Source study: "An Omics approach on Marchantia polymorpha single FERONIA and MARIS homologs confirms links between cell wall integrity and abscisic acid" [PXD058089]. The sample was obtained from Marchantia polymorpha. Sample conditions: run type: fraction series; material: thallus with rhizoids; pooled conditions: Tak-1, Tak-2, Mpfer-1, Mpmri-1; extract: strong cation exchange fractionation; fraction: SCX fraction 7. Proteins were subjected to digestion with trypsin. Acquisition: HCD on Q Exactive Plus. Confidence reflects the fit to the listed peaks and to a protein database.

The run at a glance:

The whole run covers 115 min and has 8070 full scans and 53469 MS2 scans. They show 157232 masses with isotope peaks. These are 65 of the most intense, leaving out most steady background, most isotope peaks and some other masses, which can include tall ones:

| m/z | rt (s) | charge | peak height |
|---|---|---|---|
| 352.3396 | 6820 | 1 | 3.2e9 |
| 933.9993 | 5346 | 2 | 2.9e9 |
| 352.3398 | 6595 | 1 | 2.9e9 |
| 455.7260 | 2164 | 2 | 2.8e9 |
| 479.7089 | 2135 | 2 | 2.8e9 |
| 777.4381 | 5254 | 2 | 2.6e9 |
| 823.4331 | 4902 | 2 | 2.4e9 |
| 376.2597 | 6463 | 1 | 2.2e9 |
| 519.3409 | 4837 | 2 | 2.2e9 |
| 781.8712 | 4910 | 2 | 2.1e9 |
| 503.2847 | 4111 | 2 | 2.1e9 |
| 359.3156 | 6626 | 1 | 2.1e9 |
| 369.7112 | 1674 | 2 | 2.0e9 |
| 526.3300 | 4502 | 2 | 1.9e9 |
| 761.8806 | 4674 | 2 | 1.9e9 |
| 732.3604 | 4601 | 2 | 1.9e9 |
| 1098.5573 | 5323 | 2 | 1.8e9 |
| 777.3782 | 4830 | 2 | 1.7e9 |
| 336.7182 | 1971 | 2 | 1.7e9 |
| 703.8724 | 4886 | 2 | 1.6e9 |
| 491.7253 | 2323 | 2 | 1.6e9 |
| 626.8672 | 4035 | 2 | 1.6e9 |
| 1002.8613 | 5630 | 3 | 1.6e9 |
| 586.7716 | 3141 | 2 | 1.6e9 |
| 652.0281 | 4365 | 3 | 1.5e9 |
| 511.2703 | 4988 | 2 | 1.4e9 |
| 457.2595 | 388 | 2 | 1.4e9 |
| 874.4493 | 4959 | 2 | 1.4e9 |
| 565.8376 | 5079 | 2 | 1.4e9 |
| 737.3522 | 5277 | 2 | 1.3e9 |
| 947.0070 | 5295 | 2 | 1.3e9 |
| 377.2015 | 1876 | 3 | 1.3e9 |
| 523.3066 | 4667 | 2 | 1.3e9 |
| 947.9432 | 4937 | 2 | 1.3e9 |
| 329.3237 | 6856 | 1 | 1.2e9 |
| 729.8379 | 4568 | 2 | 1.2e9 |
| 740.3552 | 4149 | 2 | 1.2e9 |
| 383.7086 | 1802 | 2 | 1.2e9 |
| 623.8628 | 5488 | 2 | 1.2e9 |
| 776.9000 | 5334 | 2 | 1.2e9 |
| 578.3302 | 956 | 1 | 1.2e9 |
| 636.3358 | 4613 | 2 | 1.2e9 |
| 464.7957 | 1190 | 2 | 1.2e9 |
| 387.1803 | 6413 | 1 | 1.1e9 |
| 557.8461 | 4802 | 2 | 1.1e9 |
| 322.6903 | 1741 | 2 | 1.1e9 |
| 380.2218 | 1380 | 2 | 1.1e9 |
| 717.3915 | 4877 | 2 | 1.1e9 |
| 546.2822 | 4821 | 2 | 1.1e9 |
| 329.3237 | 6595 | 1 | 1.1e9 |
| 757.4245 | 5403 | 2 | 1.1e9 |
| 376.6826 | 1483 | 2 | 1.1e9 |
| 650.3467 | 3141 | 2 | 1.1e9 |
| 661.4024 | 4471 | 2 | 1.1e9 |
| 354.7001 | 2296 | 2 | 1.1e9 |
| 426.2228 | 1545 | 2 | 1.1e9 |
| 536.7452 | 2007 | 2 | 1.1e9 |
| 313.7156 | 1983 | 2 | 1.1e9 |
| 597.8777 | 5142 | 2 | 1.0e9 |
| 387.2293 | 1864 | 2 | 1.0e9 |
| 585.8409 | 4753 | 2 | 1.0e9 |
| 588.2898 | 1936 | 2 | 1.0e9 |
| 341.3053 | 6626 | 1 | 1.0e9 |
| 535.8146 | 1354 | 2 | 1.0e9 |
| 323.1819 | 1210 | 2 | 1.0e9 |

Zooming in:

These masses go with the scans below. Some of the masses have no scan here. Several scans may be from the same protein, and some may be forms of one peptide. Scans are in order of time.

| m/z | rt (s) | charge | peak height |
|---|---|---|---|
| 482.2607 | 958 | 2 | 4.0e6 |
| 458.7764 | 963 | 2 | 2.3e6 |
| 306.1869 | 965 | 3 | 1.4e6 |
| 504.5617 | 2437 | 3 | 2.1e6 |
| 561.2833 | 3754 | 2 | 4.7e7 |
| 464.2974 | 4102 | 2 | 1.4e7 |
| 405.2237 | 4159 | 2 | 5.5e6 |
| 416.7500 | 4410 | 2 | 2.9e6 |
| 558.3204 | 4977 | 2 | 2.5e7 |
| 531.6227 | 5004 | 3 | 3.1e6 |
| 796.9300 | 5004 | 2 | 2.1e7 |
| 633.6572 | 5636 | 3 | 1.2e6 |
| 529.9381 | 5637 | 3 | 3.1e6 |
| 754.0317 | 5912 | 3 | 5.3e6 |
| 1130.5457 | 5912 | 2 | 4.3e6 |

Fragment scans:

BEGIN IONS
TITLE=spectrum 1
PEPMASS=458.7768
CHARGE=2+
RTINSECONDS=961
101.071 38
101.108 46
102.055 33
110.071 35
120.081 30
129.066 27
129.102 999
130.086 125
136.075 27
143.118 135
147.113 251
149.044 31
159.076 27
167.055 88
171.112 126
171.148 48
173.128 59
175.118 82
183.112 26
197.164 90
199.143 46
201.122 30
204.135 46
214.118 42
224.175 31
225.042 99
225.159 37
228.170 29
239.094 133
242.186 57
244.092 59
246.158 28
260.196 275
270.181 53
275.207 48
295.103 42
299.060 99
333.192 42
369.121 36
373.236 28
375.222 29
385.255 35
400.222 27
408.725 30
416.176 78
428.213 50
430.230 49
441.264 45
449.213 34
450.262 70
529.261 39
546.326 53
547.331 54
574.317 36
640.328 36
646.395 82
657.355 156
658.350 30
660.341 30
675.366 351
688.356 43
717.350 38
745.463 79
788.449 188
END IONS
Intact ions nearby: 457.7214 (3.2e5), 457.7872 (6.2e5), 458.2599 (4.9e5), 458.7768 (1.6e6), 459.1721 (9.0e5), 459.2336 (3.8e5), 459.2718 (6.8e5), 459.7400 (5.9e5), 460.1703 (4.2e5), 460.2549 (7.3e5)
Interpretation: KITAQDIK, high, 99%
Ion assignments: 147.113 = y(1) +K, 260.196 = y(2) +I, 375.222 = y(3) +D, 574.317 = y(5) +AQ, 675.366 = y(6) +T, 788.449 = y(7) +I, 242.186 = b(2) +KI, 657.355 = b(6), 129.102 = y(1)-18, 130.086 = y(1)-17, 224.175 = b(2)-18, 225.159 = b(2)-17, 640.328 = b(6)-17, 101.108 = a(1), 450.262 = prec-17^2, 416.176 = internal TAQD, 428.213 = internal AQDI, 101.071 = imm. Q

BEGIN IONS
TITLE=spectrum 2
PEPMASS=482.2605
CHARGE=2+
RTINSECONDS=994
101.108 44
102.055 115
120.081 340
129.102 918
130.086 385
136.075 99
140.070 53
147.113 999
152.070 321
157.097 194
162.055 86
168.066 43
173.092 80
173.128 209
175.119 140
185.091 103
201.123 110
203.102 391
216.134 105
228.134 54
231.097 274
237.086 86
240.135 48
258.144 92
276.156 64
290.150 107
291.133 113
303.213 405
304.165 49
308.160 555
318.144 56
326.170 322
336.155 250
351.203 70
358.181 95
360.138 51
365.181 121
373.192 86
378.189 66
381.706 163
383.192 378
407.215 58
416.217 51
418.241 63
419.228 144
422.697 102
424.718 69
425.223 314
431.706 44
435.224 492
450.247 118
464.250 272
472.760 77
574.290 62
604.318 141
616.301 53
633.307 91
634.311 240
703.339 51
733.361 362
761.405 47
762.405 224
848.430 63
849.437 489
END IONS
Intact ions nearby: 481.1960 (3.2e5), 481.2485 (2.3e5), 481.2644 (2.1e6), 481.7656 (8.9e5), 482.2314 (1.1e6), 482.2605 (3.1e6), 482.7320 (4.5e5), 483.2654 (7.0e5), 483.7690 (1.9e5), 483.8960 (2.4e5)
Interpretation: unidentified

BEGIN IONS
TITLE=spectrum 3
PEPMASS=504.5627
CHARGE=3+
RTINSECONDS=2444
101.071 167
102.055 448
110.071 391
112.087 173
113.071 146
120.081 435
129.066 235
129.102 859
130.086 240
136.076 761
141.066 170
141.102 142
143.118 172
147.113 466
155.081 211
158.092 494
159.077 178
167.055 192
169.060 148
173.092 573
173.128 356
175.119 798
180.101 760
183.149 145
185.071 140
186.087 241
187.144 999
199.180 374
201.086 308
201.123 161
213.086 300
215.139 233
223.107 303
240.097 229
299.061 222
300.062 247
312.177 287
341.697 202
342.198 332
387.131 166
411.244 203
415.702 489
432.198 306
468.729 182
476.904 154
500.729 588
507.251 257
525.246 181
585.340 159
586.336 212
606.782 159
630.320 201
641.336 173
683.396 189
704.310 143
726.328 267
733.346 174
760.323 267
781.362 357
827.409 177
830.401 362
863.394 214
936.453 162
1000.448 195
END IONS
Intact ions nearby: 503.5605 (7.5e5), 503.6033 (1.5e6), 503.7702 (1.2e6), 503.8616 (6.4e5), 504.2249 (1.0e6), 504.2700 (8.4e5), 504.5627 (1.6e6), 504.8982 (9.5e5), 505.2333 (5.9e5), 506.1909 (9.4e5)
Interpretation: NANYSVHSFESEK, high, 99%
Ion assignments: 147.113 = y(1) +K, 726.328 = y(6), 863.394 = y(7) +H, 432.198 = y(7)^2, 525.246 = y(9)^2 +SV, 606.782 = y(10)^2 +Y, 186.087 = b(2) +NA, 129.102 = y(1)-18, 130.086 = y(1)-17, 173.092 = y(3)-18^2, 169.060 = b(2)-17, 158.092 = a(2), 102.055 = imm. E, 110.071 = imm. H, 120.081 = imm. F, 136.076 = imm. Y

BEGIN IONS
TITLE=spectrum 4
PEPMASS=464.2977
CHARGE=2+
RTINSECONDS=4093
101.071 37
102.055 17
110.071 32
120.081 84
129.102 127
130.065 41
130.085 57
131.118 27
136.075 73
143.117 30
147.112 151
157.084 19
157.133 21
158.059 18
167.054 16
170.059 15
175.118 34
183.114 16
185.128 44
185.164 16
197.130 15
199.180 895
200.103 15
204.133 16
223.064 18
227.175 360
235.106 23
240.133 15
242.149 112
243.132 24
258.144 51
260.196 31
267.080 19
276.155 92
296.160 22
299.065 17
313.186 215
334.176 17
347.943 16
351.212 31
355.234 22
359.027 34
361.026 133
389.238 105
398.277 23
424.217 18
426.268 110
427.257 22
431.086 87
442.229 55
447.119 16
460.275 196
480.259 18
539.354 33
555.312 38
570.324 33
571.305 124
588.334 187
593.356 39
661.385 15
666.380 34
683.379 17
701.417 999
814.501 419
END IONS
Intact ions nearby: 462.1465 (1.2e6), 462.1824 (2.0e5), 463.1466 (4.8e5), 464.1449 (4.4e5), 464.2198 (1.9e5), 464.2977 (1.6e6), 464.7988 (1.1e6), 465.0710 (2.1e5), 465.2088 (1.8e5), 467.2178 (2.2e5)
Interpretation: ILLQALEK, high, 99%
Ion assignments: 147.112 = y(1) +K, 276.155 = y(2) +E, 389.238 = y(3) +L, 460.275 = y(4) +A, 588.334 = y(5) +Q, 701.417 = y(6) +L, 351.212 = y(6)^2, 814.501 = y(7) +L, 227.175 = b(2) +IL, 539.354 = b(5) +LQA, 129.102 = y(1)-18, 130.085 = y(1)-17, 258.144 = y(2)-18, 570.324 = y(5)-18, 571.305 = y(5)-17, 199.180 = a(2), 157.133 = internal AL-28, 185.128 = internal AL, 200.103 = internal QA, 242.149 = internal LQ, 243.132 = internal LE, 313.186 = internal LQA, 355.234 = internal LLQ, 426.268 = internal LLQA, 442.229 = internal QALE, 101.071 = imm. Q, 102.055 = imm. E

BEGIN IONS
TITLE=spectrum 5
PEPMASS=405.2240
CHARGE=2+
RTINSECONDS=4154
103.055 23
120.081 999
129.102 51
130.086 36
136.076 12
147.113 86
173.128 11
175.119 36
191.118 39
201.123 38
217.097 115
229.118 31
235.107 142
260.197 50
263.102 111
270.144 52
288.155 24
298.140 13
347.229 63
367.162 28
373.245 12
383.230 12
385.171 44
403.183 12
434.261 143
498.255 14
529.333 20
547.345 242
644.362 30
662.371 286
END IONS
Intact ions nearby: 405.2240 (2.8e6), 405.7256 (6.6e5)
Interpretation: FDLSSIK, high, 98%
Ion assignments: 147.113 = y(1) +K, 260.197 = y(2) +I, 347.229 = y(3) +S, 434.261 = y(4) +S, 547.345 = y(5) +L, 662.371 = y(6) +D, 263.102 = b(2) +FD, 129.102 = y(1)-18, 130.086 = y(1)-17, 529.333 = y(5)-18, 644.362 = y(6)-18, 235.107 = a(2), 173.128 = internal LS-28, 201.123 = internal LS, 229.118 = internal DL, 270.144 = internal LSS-18, 288.155 = internal LSS, 403.183 = internal DLSS, 120.081 = imm. F

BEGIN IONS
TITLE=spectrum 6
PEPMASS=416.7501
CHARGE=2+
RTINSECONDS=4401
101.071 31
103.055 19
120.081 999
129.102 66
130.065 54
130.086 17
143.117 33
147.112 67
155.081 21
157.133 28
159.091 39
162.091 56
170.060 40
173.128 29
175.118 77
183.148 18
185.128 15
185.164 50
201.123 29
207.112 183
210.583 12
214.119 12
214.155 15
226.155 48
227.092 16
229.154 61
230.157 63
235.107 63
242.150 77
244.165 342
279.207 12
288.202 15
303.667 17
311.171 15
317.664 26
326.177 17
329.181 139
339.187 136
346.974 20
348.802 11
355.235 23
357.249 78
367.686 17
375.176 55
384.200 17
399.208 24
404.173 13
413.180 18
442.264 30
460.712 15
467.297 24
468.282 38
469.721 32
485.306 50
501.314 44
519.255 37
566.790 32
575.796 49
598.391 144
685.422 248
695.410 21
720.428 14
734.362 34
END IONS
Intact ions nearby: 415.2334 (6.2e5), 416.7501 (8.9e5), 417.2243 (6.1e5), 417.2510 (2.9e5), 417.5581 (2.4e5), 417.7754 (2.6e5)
Interpretation: FSIQLPK, high, 99%
Ion assignments: 147.112 = y(1) +K, 244.165 = y(2) +P, 357.249 = y(3) +L, 485.306 = y(4) +Q, 598.391 = y(5) +I, 685.422 = y(6) +S, 235.107 = b(2) +FS, 129.102 = y(1)-18, 130.086 = y(1)-17, 226.155 = y(2)-18, 467.297 = y(4)-18, 468.282 = y(4)-17, 207.112 = a(2), 173.128 = internal SI-28, 201.123 = internal SI, 214.155 = internal IQ-28, 242.150 = internal IQ, 311.171 = internal SIQ-18, 329.181 = internal SIQ, 355.235 = internal IQL, 442.264 = internal SIQL, 101.071 = imm. Q, 120.081 = imm. F

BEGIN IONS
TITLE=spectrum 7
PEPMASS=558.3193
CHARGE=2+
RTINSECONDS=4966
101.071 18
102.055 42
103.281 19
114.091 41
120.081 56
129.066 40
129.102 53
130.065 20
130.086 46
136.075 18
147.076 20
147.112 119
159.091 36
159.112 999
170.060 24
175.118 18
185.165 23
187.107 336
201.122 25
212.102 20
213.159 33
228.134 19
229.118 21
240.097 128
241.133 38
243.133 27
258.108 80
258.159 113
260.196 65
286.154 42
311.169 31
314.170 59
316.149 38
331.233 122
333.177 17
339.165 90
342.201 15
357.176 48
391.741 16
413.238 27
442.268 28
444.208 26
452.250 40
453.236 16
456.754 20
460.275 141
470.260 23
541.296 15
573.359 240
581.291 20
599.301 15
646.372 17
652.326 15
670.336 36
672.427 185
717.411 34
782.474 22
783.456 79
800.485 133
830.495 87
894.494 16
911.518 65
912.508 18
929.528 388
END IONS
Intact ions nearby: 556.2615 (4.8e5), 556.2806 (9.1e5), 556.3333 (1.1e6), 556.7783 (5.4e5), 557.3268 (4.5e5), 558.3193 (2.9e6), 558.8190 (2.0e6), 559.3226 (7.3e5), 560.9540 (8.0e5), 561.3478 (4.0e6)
Interpretation: SVEQVLEALK, high, 99%
Ion assignments: 147.112 = y(1) +K, 260.196 = y(2) +L, 331.233 = y(3) +A, 460.275 = y(4) +E, 573.359 = y(5) +L, 672.427 = y(6) +V, 800.485 = y(7) +Q, 929.528 = y(8) +E, 187.107 = b(2) +SV, 316.149 = b(3) +E, 444.208 = b(4) +Q, 129.102 = y(1)-18, 130.086 = y(1)-17, 442.268 = y(4)-18, 782.474 = y(7)-18, 783.456 = y(7)-17, 391.741 = y(7)-18^2, 911.518 = y(8)-18, 912.508 = y(8)-17, 456.754 = y(8)-17^2, 159.112 = a(2), 185.165 = internal VL-28, 201.122 = internal VE-28, 213.159 = internal VL, 228.134 = internal QV, 229.118 = internal VE, 240.097 = internal EQ-18, 243.133 = internal LE, 258.108 = internal EQ, 314.170 = internal LEA, 339.165 = internal VEQ-18, 342.201 = internal VLE, 357.176 = internal VEQ, 413.238 = internal VLEA, 470.260 = internal EQVL, 101.071 = imm. Q, 102.055 = imm. E

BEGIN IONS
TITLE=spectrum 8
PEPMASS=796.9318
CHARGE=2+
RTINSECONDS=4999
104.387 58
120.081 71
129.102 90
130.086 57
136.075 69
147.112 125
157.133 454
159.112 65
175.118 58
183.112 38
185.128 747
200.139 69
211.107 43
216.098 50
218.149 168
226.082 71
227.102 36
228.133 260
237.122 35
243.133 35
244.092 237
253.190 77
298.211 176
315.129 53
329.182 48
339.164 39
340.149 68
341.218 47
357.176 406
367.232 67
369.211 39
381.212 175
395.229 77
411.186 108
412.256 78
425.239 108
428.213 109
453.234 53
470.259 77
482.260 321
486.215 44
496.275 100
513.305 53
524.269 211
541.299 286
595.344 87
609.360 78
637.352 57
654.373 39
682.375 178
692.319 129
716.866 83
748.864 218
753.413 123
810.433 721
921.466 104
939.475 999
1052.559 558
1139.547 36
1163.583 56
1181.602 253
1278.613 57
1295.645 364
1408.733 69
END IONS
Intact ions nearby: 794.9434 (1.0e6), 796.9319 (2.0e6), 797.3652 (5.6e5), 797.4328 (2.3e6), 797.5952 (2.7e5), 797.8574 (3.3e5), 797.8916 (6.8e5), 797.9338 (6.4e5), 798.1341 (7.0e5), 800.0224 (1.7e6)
Interpretation: ALLNEIEGASITYAK, high, 99%
Ion assignments: 147.112 = y(1) +K, 218.149 = y(2) +A, 381.212 = y(3) +Y, 482.260 = y(4) +T, 595.344 = y(5) +I, 682.375 = y(6) +S, 753.413 = y(7) +A, 810.433 = y(8) +G, 939.475 = y(9) +E, 1052.559 = y(10) +I, 1181.602 = y(11) +E, 1295.645 = y(12) +N, 1408.733 = y(13) +L, 185.128 = b(2) +AL, 298.211 = b(3) +L, 412.256 = b(4) +N, 541.299 = b(5) +E, 129.102 = y(1)-18, 130.086 = y(1)-17, 200.139 = y(2)-18, 921.466 = y(9)-18, 1163.583 = y(11)-18, 1278.613 = y(12)-17, 395.229 = b(4)-17, 524.269 = b(5)-17, 637.352 = b(6)-17, 157.133 = a(2), 513.305 = a(5), 216.098 = internal GAS, 226.082 = internal NE-18, 228.133 = internal LN, 243.133 = internal EI, 244.092 = internal NE, 329.182 = internal GASI, 339.164 = internal LNE-18, 341.218 = internal LLN, 357.176 = internal LNE, 470.259 = internal LLNE, 486.215 = internal NEIE, 136.075 = imm. Y

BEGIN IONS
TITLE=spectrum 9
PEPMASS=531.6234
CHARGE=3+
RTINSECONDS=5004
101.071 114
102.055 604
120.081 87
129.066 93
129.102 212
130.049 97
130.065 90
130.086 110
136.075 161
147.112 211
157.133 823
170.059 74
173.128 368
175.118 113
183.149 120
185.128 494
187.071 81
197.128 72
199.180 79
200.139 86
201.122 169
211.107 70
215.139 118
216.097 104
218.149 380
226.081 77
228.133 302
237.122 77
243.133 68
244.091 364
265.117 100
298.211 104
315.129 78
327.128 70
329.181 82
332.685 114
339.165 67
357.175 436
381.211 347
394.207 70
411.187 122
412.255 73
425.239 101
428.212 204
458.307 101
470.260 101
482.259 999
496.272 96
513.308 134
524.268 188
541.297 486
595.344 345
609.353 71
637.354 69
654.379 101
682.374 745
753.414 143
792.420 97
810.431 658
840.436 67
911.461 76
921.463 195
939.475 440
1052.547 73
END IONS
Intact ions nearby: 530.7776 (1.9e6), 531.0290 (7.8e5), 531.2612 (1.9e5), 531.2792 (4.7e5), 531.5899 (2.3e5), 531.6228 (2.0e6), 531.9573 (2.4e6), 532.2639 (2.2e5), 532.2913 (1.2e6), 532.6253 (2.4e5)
The same neutral mass as scan 8, at another charge and at about the same time. The peaks in common include scan 8's y(2), y(3), y(4), y(5), y(6), y(7), y(8) and y(9).
Interpretation: ALLNEIEGASITYAK, high, 99%
Ion assignments: 147.112 = y(1) +K, 218.149 = y(2) +A, 381.211 = y(3) +Y, 482.259 = y(4) +T, 595.344 = y(5) +I, 682.374 = y(6) +S, 753.414 = y(7) +A, 810.431 = y(8) +G, 939.475 = y(9) +E, 185.128 = b(2) +AL, 298.211 = b(3) +L, 412.255 = b(4) +N, 541.297 = b(5) +E, 654.379 = b(6) +I, 840.436 = b(8) +EG, 129.102 = y(1)-18, 130.086 = y(1)-17, 200.139 = y(2)-18, 201.122 = y(2)-17, 332.685 = y(6)-18^2, 792.420 = y(8)-18, 921.463 = y(9)-18, 524.268 = b(5)-17, 637.354 = b(6)-17, 157.133 = a(2), 101.071 = internal GA-28, 129.066 = internal GA, 187.071 = internal EG, 197.128 = internal IT-18, 215.139 = internal IT, 216.097 = internal GAS, 226.081 = internal NE-18, 228.133 = internal LN, 237.122 = internal TY-28, 243.133 = internal EI, 244.091 = internal NE, 265.117 = internal TY, 329.181 = internal GASI, 339.165 = internal LNE-18, 357.175 = internal LNE, 470.260 = internal LLNE, 102.055 = imm. E, 136.075 = imm. Y

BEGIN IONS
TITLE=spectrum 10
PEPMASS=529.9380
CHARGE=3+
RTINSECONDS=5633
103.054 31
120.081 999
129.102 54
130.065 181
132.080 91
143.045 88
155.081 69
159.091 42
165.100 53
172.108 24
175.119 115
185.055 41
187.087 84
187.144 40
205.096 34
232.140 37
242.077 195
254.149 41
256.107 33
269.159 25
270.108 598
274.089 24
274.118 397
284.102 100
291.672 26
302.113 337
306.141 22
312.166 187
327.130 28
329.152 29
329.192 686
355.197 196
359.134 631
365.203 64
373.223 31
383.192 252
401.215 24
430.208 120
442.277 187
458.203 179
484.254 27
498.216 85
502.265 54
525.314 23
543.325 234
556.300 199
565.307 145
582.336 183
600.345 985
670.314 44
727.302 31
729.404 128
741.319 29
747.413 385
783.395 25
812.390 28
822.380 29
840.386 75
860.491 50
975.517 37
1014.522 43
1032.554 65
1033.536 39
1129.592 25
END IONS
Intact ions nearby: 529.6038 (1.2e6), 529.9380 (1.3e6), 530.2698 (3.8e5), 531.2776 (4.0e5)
Interpretation: no reliable match

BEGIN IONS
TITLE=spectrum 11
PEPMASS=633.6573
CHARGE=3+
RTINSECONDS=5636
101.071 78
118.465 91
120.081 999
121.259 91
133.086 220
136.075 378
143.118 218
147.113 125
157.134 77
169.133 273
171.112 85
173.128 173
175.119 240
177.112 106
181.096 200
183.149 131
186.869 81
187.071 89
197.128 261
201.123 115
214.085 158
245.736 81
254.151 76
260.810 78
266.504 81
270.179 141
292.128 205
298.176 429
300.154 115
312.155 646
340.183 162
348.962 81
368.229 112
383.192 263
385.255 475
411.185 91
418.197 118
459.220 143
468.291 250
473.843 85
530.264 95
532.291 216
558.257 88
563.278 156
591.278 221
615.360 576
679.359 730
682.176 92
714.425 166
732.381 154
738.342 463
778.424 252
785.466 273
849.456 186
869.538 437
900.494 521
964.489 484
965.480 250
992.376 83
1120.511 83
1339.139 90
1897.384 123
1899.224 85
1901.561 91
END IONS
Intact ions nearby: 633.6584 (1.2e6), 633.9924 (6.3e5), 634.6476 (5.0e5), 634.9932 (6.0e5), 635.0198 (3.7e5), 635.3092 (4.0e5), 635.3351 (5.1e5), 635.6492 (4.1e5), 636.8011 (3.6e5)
Interpretation: YQEGLFPVDAVFM[Oxidation]PIR via the M+1 peak, high, 99%
Ion assignments: 175.119 = y(1) +R, 385.255 = y(3) +PI, 532.291 = y(4) +M[Oxidation], 679.359 = y(5) +F, 340.183 = y(5)^2, 778.424 = y(6) +V, 849.456 = y(7) +A, 964.489 = y(8) +D, 292.128 = b(2) +YQ, 591.278 = b(5) +EGL, 738.342 = b(6) +F, 1120.511 = b(10), 368.229 = y(3)-17, 468.291 = y(4)-64, 615.360 = y(5)-64, 714.425 = y(6)-64, 785.466 = y(7)-64, 900.494 = y(8)-64, 563.278 = a(5), 300.154 = internal EGL, 312.155 = internal PVD, 383.192 = internal PVDA, 459.220 = internal FPVD, 101.071 = imm. Q, 120.081 = imm. F, 136.075 = imm. Y

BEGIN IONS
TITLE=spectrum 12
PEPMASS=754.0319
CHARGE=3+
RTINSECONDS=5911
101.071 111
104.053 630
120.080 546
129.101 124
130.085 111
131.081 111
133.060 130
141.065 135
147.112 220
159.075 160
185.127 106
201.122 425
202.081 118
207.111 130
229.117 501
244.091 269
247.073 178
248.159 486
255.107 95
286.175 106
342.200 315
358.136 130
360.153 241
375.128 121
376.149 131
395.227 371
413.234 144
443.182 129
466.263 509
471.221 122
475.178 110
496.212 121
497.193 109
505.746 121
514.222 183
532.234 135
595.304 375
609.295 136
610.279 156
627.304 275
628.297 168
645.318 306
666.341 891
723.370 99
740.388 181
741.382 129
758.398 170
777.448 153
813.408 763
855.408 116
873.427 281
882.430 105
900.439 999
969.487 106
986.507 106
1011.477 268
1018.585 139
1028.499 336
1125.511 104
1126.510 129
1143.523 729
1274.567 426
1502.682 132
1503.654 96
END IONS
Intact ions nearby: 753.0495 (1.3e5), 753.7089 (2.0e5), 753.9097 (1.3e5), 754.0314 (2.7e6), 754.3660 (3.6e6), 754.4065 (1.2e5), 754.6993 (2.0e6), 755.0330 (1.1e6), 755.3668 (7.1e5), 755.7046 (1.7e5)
Interpretation: GTNSTALIDIMDQSFAEAFTK, high, 99%
Ion assignments: 147.112 = y(1) +K, 248.159 = y(2) +T, 395.227 = y(3) +F, 466.263 = y(4) +A, 595.304 = y(5) +E, 666.341 = y(6) +A, 813.408 = y(7) +F, 900.439 = y(8) +S, 1028.499 = y(9) +Q, 1143.523 = y(10) +D, 1274.567 = y(11) +M, 1502.682 = y(13) +DI, 159.075 = b(2) +GT, 360.153 = b(4) +NS, 532.234 = b(6) +TA, 645.318 = b(7) +L, 758.398 = b(8) +I, 873.427 = b(9) +D, 986.507 = b(10) +I, 129.101 = y(1)-18, 130.085 = y(1)-17, 882.430 = y(8)-18, 1011.477 = y(9)-17, 505.746 = y(9)-18^2, 1125.511 = y(10)-18, 141.065 = b(2)-18, 255.107 = b(3)-18, 443.182 = b(5)-18, 514.222 = b(6)-18, 627.304 = b(7)-18, 740.388 = b(8)-18, 855.408 = b(9)-18, 969.487 = b(10)-17, 131.081 = a(2), 185.127 = internal AL, 201.122 = internal ID-28, 202.081 = internal NS, 229.117 = internal ID, 244.091 = internal DQ, 247.073 = internal MD, 286.175 = internal TAL, 342.200 = internal LID, 375.128 = internal MDQ, 413.234 = internal ALID, 101.071 = imm. Q, 104.053 = imm. M, 120.080 = imm. F, 1126.510 = y(10)-18+i

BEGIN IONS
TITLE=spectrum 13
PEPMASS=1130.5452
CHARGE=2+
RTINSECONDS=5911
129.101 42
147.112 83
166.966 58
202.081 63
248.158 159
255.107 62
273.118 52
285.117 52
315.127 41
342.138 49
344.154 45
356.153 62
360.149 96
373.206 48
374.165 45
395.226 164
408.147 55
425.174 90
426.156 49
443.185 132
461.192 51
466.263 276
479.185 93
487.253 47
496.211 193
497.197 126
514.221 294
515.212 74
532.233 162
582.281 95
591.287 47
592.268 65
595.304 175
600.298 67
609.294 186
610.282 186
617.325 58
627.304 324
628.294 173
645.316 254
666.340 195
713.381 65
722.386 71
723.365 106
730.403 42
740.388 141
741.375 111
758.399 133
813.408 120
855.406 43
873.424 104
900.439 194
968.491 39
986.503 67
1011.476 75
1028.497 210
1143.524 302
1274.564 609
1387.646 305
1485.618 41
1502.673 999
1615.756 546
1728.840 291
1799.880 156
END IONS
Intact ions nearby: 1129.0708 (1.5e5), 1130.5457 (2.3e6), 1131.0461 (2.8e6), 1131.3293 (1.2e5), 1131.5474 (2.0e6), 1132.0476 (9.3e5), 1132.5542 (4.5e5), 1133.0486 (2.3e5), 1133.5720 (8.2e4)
The same neutral mass as scan 12, at another charge and at about the same time. Recurring here: scan 12's y(5), y(6), y(7), y(8), y(9), y(10), y(11) and y(13).
Interpretation: GTNSTALIDIMDQSFAEAFTK, high, 99%
Ion assignments: 147.112 = y(1) +K, 248.158 = y(2) +T, 395.226 = y(3) +F, 466.263 = y(4) +A, 595.304 = y(5) +E, 666.340 = y(6) +A, 813.408 = y(7) +F, 900.439 = y(8) +S, 1028.497 = y(9) +Q, 1143.524 = y(10) +D, 1274.564 = y(11) +M, 1387.646 = y(12) +I, 1502.673 = y(13) +D, 1615.756 = y(14) +I, 1728.840 = y(15) +L, 1799.880 = y(16) +A, 273.118 = b(3) +GTN, 360.149 = b(4) +S, 461.192 = b(5) +T, 532.233 = b(6) +A, 645.316 = b(7) +L, 758.399 = b(8) +I, 873.424 = b(9) +D, 986.503 = b(10) +I, 129.101 = y(1)-18, 1011.476 = y(9)-17, 255.107 = b(3)-18, 342.138 = b(4)-18, 443.185 = b(5)-18, 514.221 = b(6)-18, 627.304 = b(7)-18, 628.294 = b(7)-17, 740.388 = b(8)-18, 741.375 = b(8)-17, 855.406 = b(9)-18, 968.491 = b(10)-18, 617.325 = a(7), 730.403 = a(8), 202.081 = internal NS, 373.206 = internal STAL, 374.165 = internal NSTA

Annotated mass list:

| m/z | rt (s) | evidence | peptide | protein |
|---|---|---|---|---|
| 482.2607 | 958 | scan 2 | no label | - |
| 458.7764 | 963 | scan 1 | KITAQDIK | rpoA |
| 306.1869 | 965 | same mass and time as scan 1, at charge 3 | KITAQDIK | rpoA |
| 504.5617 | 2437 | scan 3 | NANYSVHSFESEK | rpoA |
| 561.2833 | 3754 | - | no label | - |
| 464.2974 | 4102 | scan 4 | ILLQALEK | Flavodoxin-like domain-containing protein (A0A176VWM7) |
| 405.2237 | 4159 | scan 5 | FDLSSIK | Flavodoxin-like domain-containing protein (A0A176VWM7) |
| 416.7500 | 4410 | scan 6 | FSIQLPK | rpoA |
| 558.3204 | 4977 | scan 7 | SVEQVLEALK | rpoA |
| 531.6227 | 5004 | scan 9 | ALLNEIEGASITYAK | rpoA |
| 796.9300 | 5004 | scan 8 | ALLNEIEGASITYAK | rpoA |
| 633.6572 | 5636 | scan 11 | YQEGLFPVDAVFM[Oxidation]PIR via the M+1 peak | rpoA |
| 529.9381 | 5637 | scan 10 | no label | - |
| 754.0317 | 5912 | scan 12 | GTNSTALIDIMDQSFAEAFTK | Flavodoxin-like domain-containing protein (A0A176VWM7) |
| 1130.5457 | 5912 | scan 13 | GTNSTALIDIMDQSFAEAFTK | Flavodoxin-like domain-containing protein (A0A176VWM7) |

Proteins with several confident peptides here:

- Scans 1, 3, 6, 7, 8, 9 and 11: 6 peptides of DNA-directed RNA polymerase subunit alpha (rpoA, P06270). These scans cover residues 52-66, 115-122, 165-193, 317-326 and 329-335 of its 340 residues.
- Scans 4, 5, 12 and 13: 3 peptides of Flavodoxin-like domain-containing protein (AXG93_1052s1090, A0A176VWM7). These scans cover residues 158-178, 184-190 and 207-214 of its 762 residues.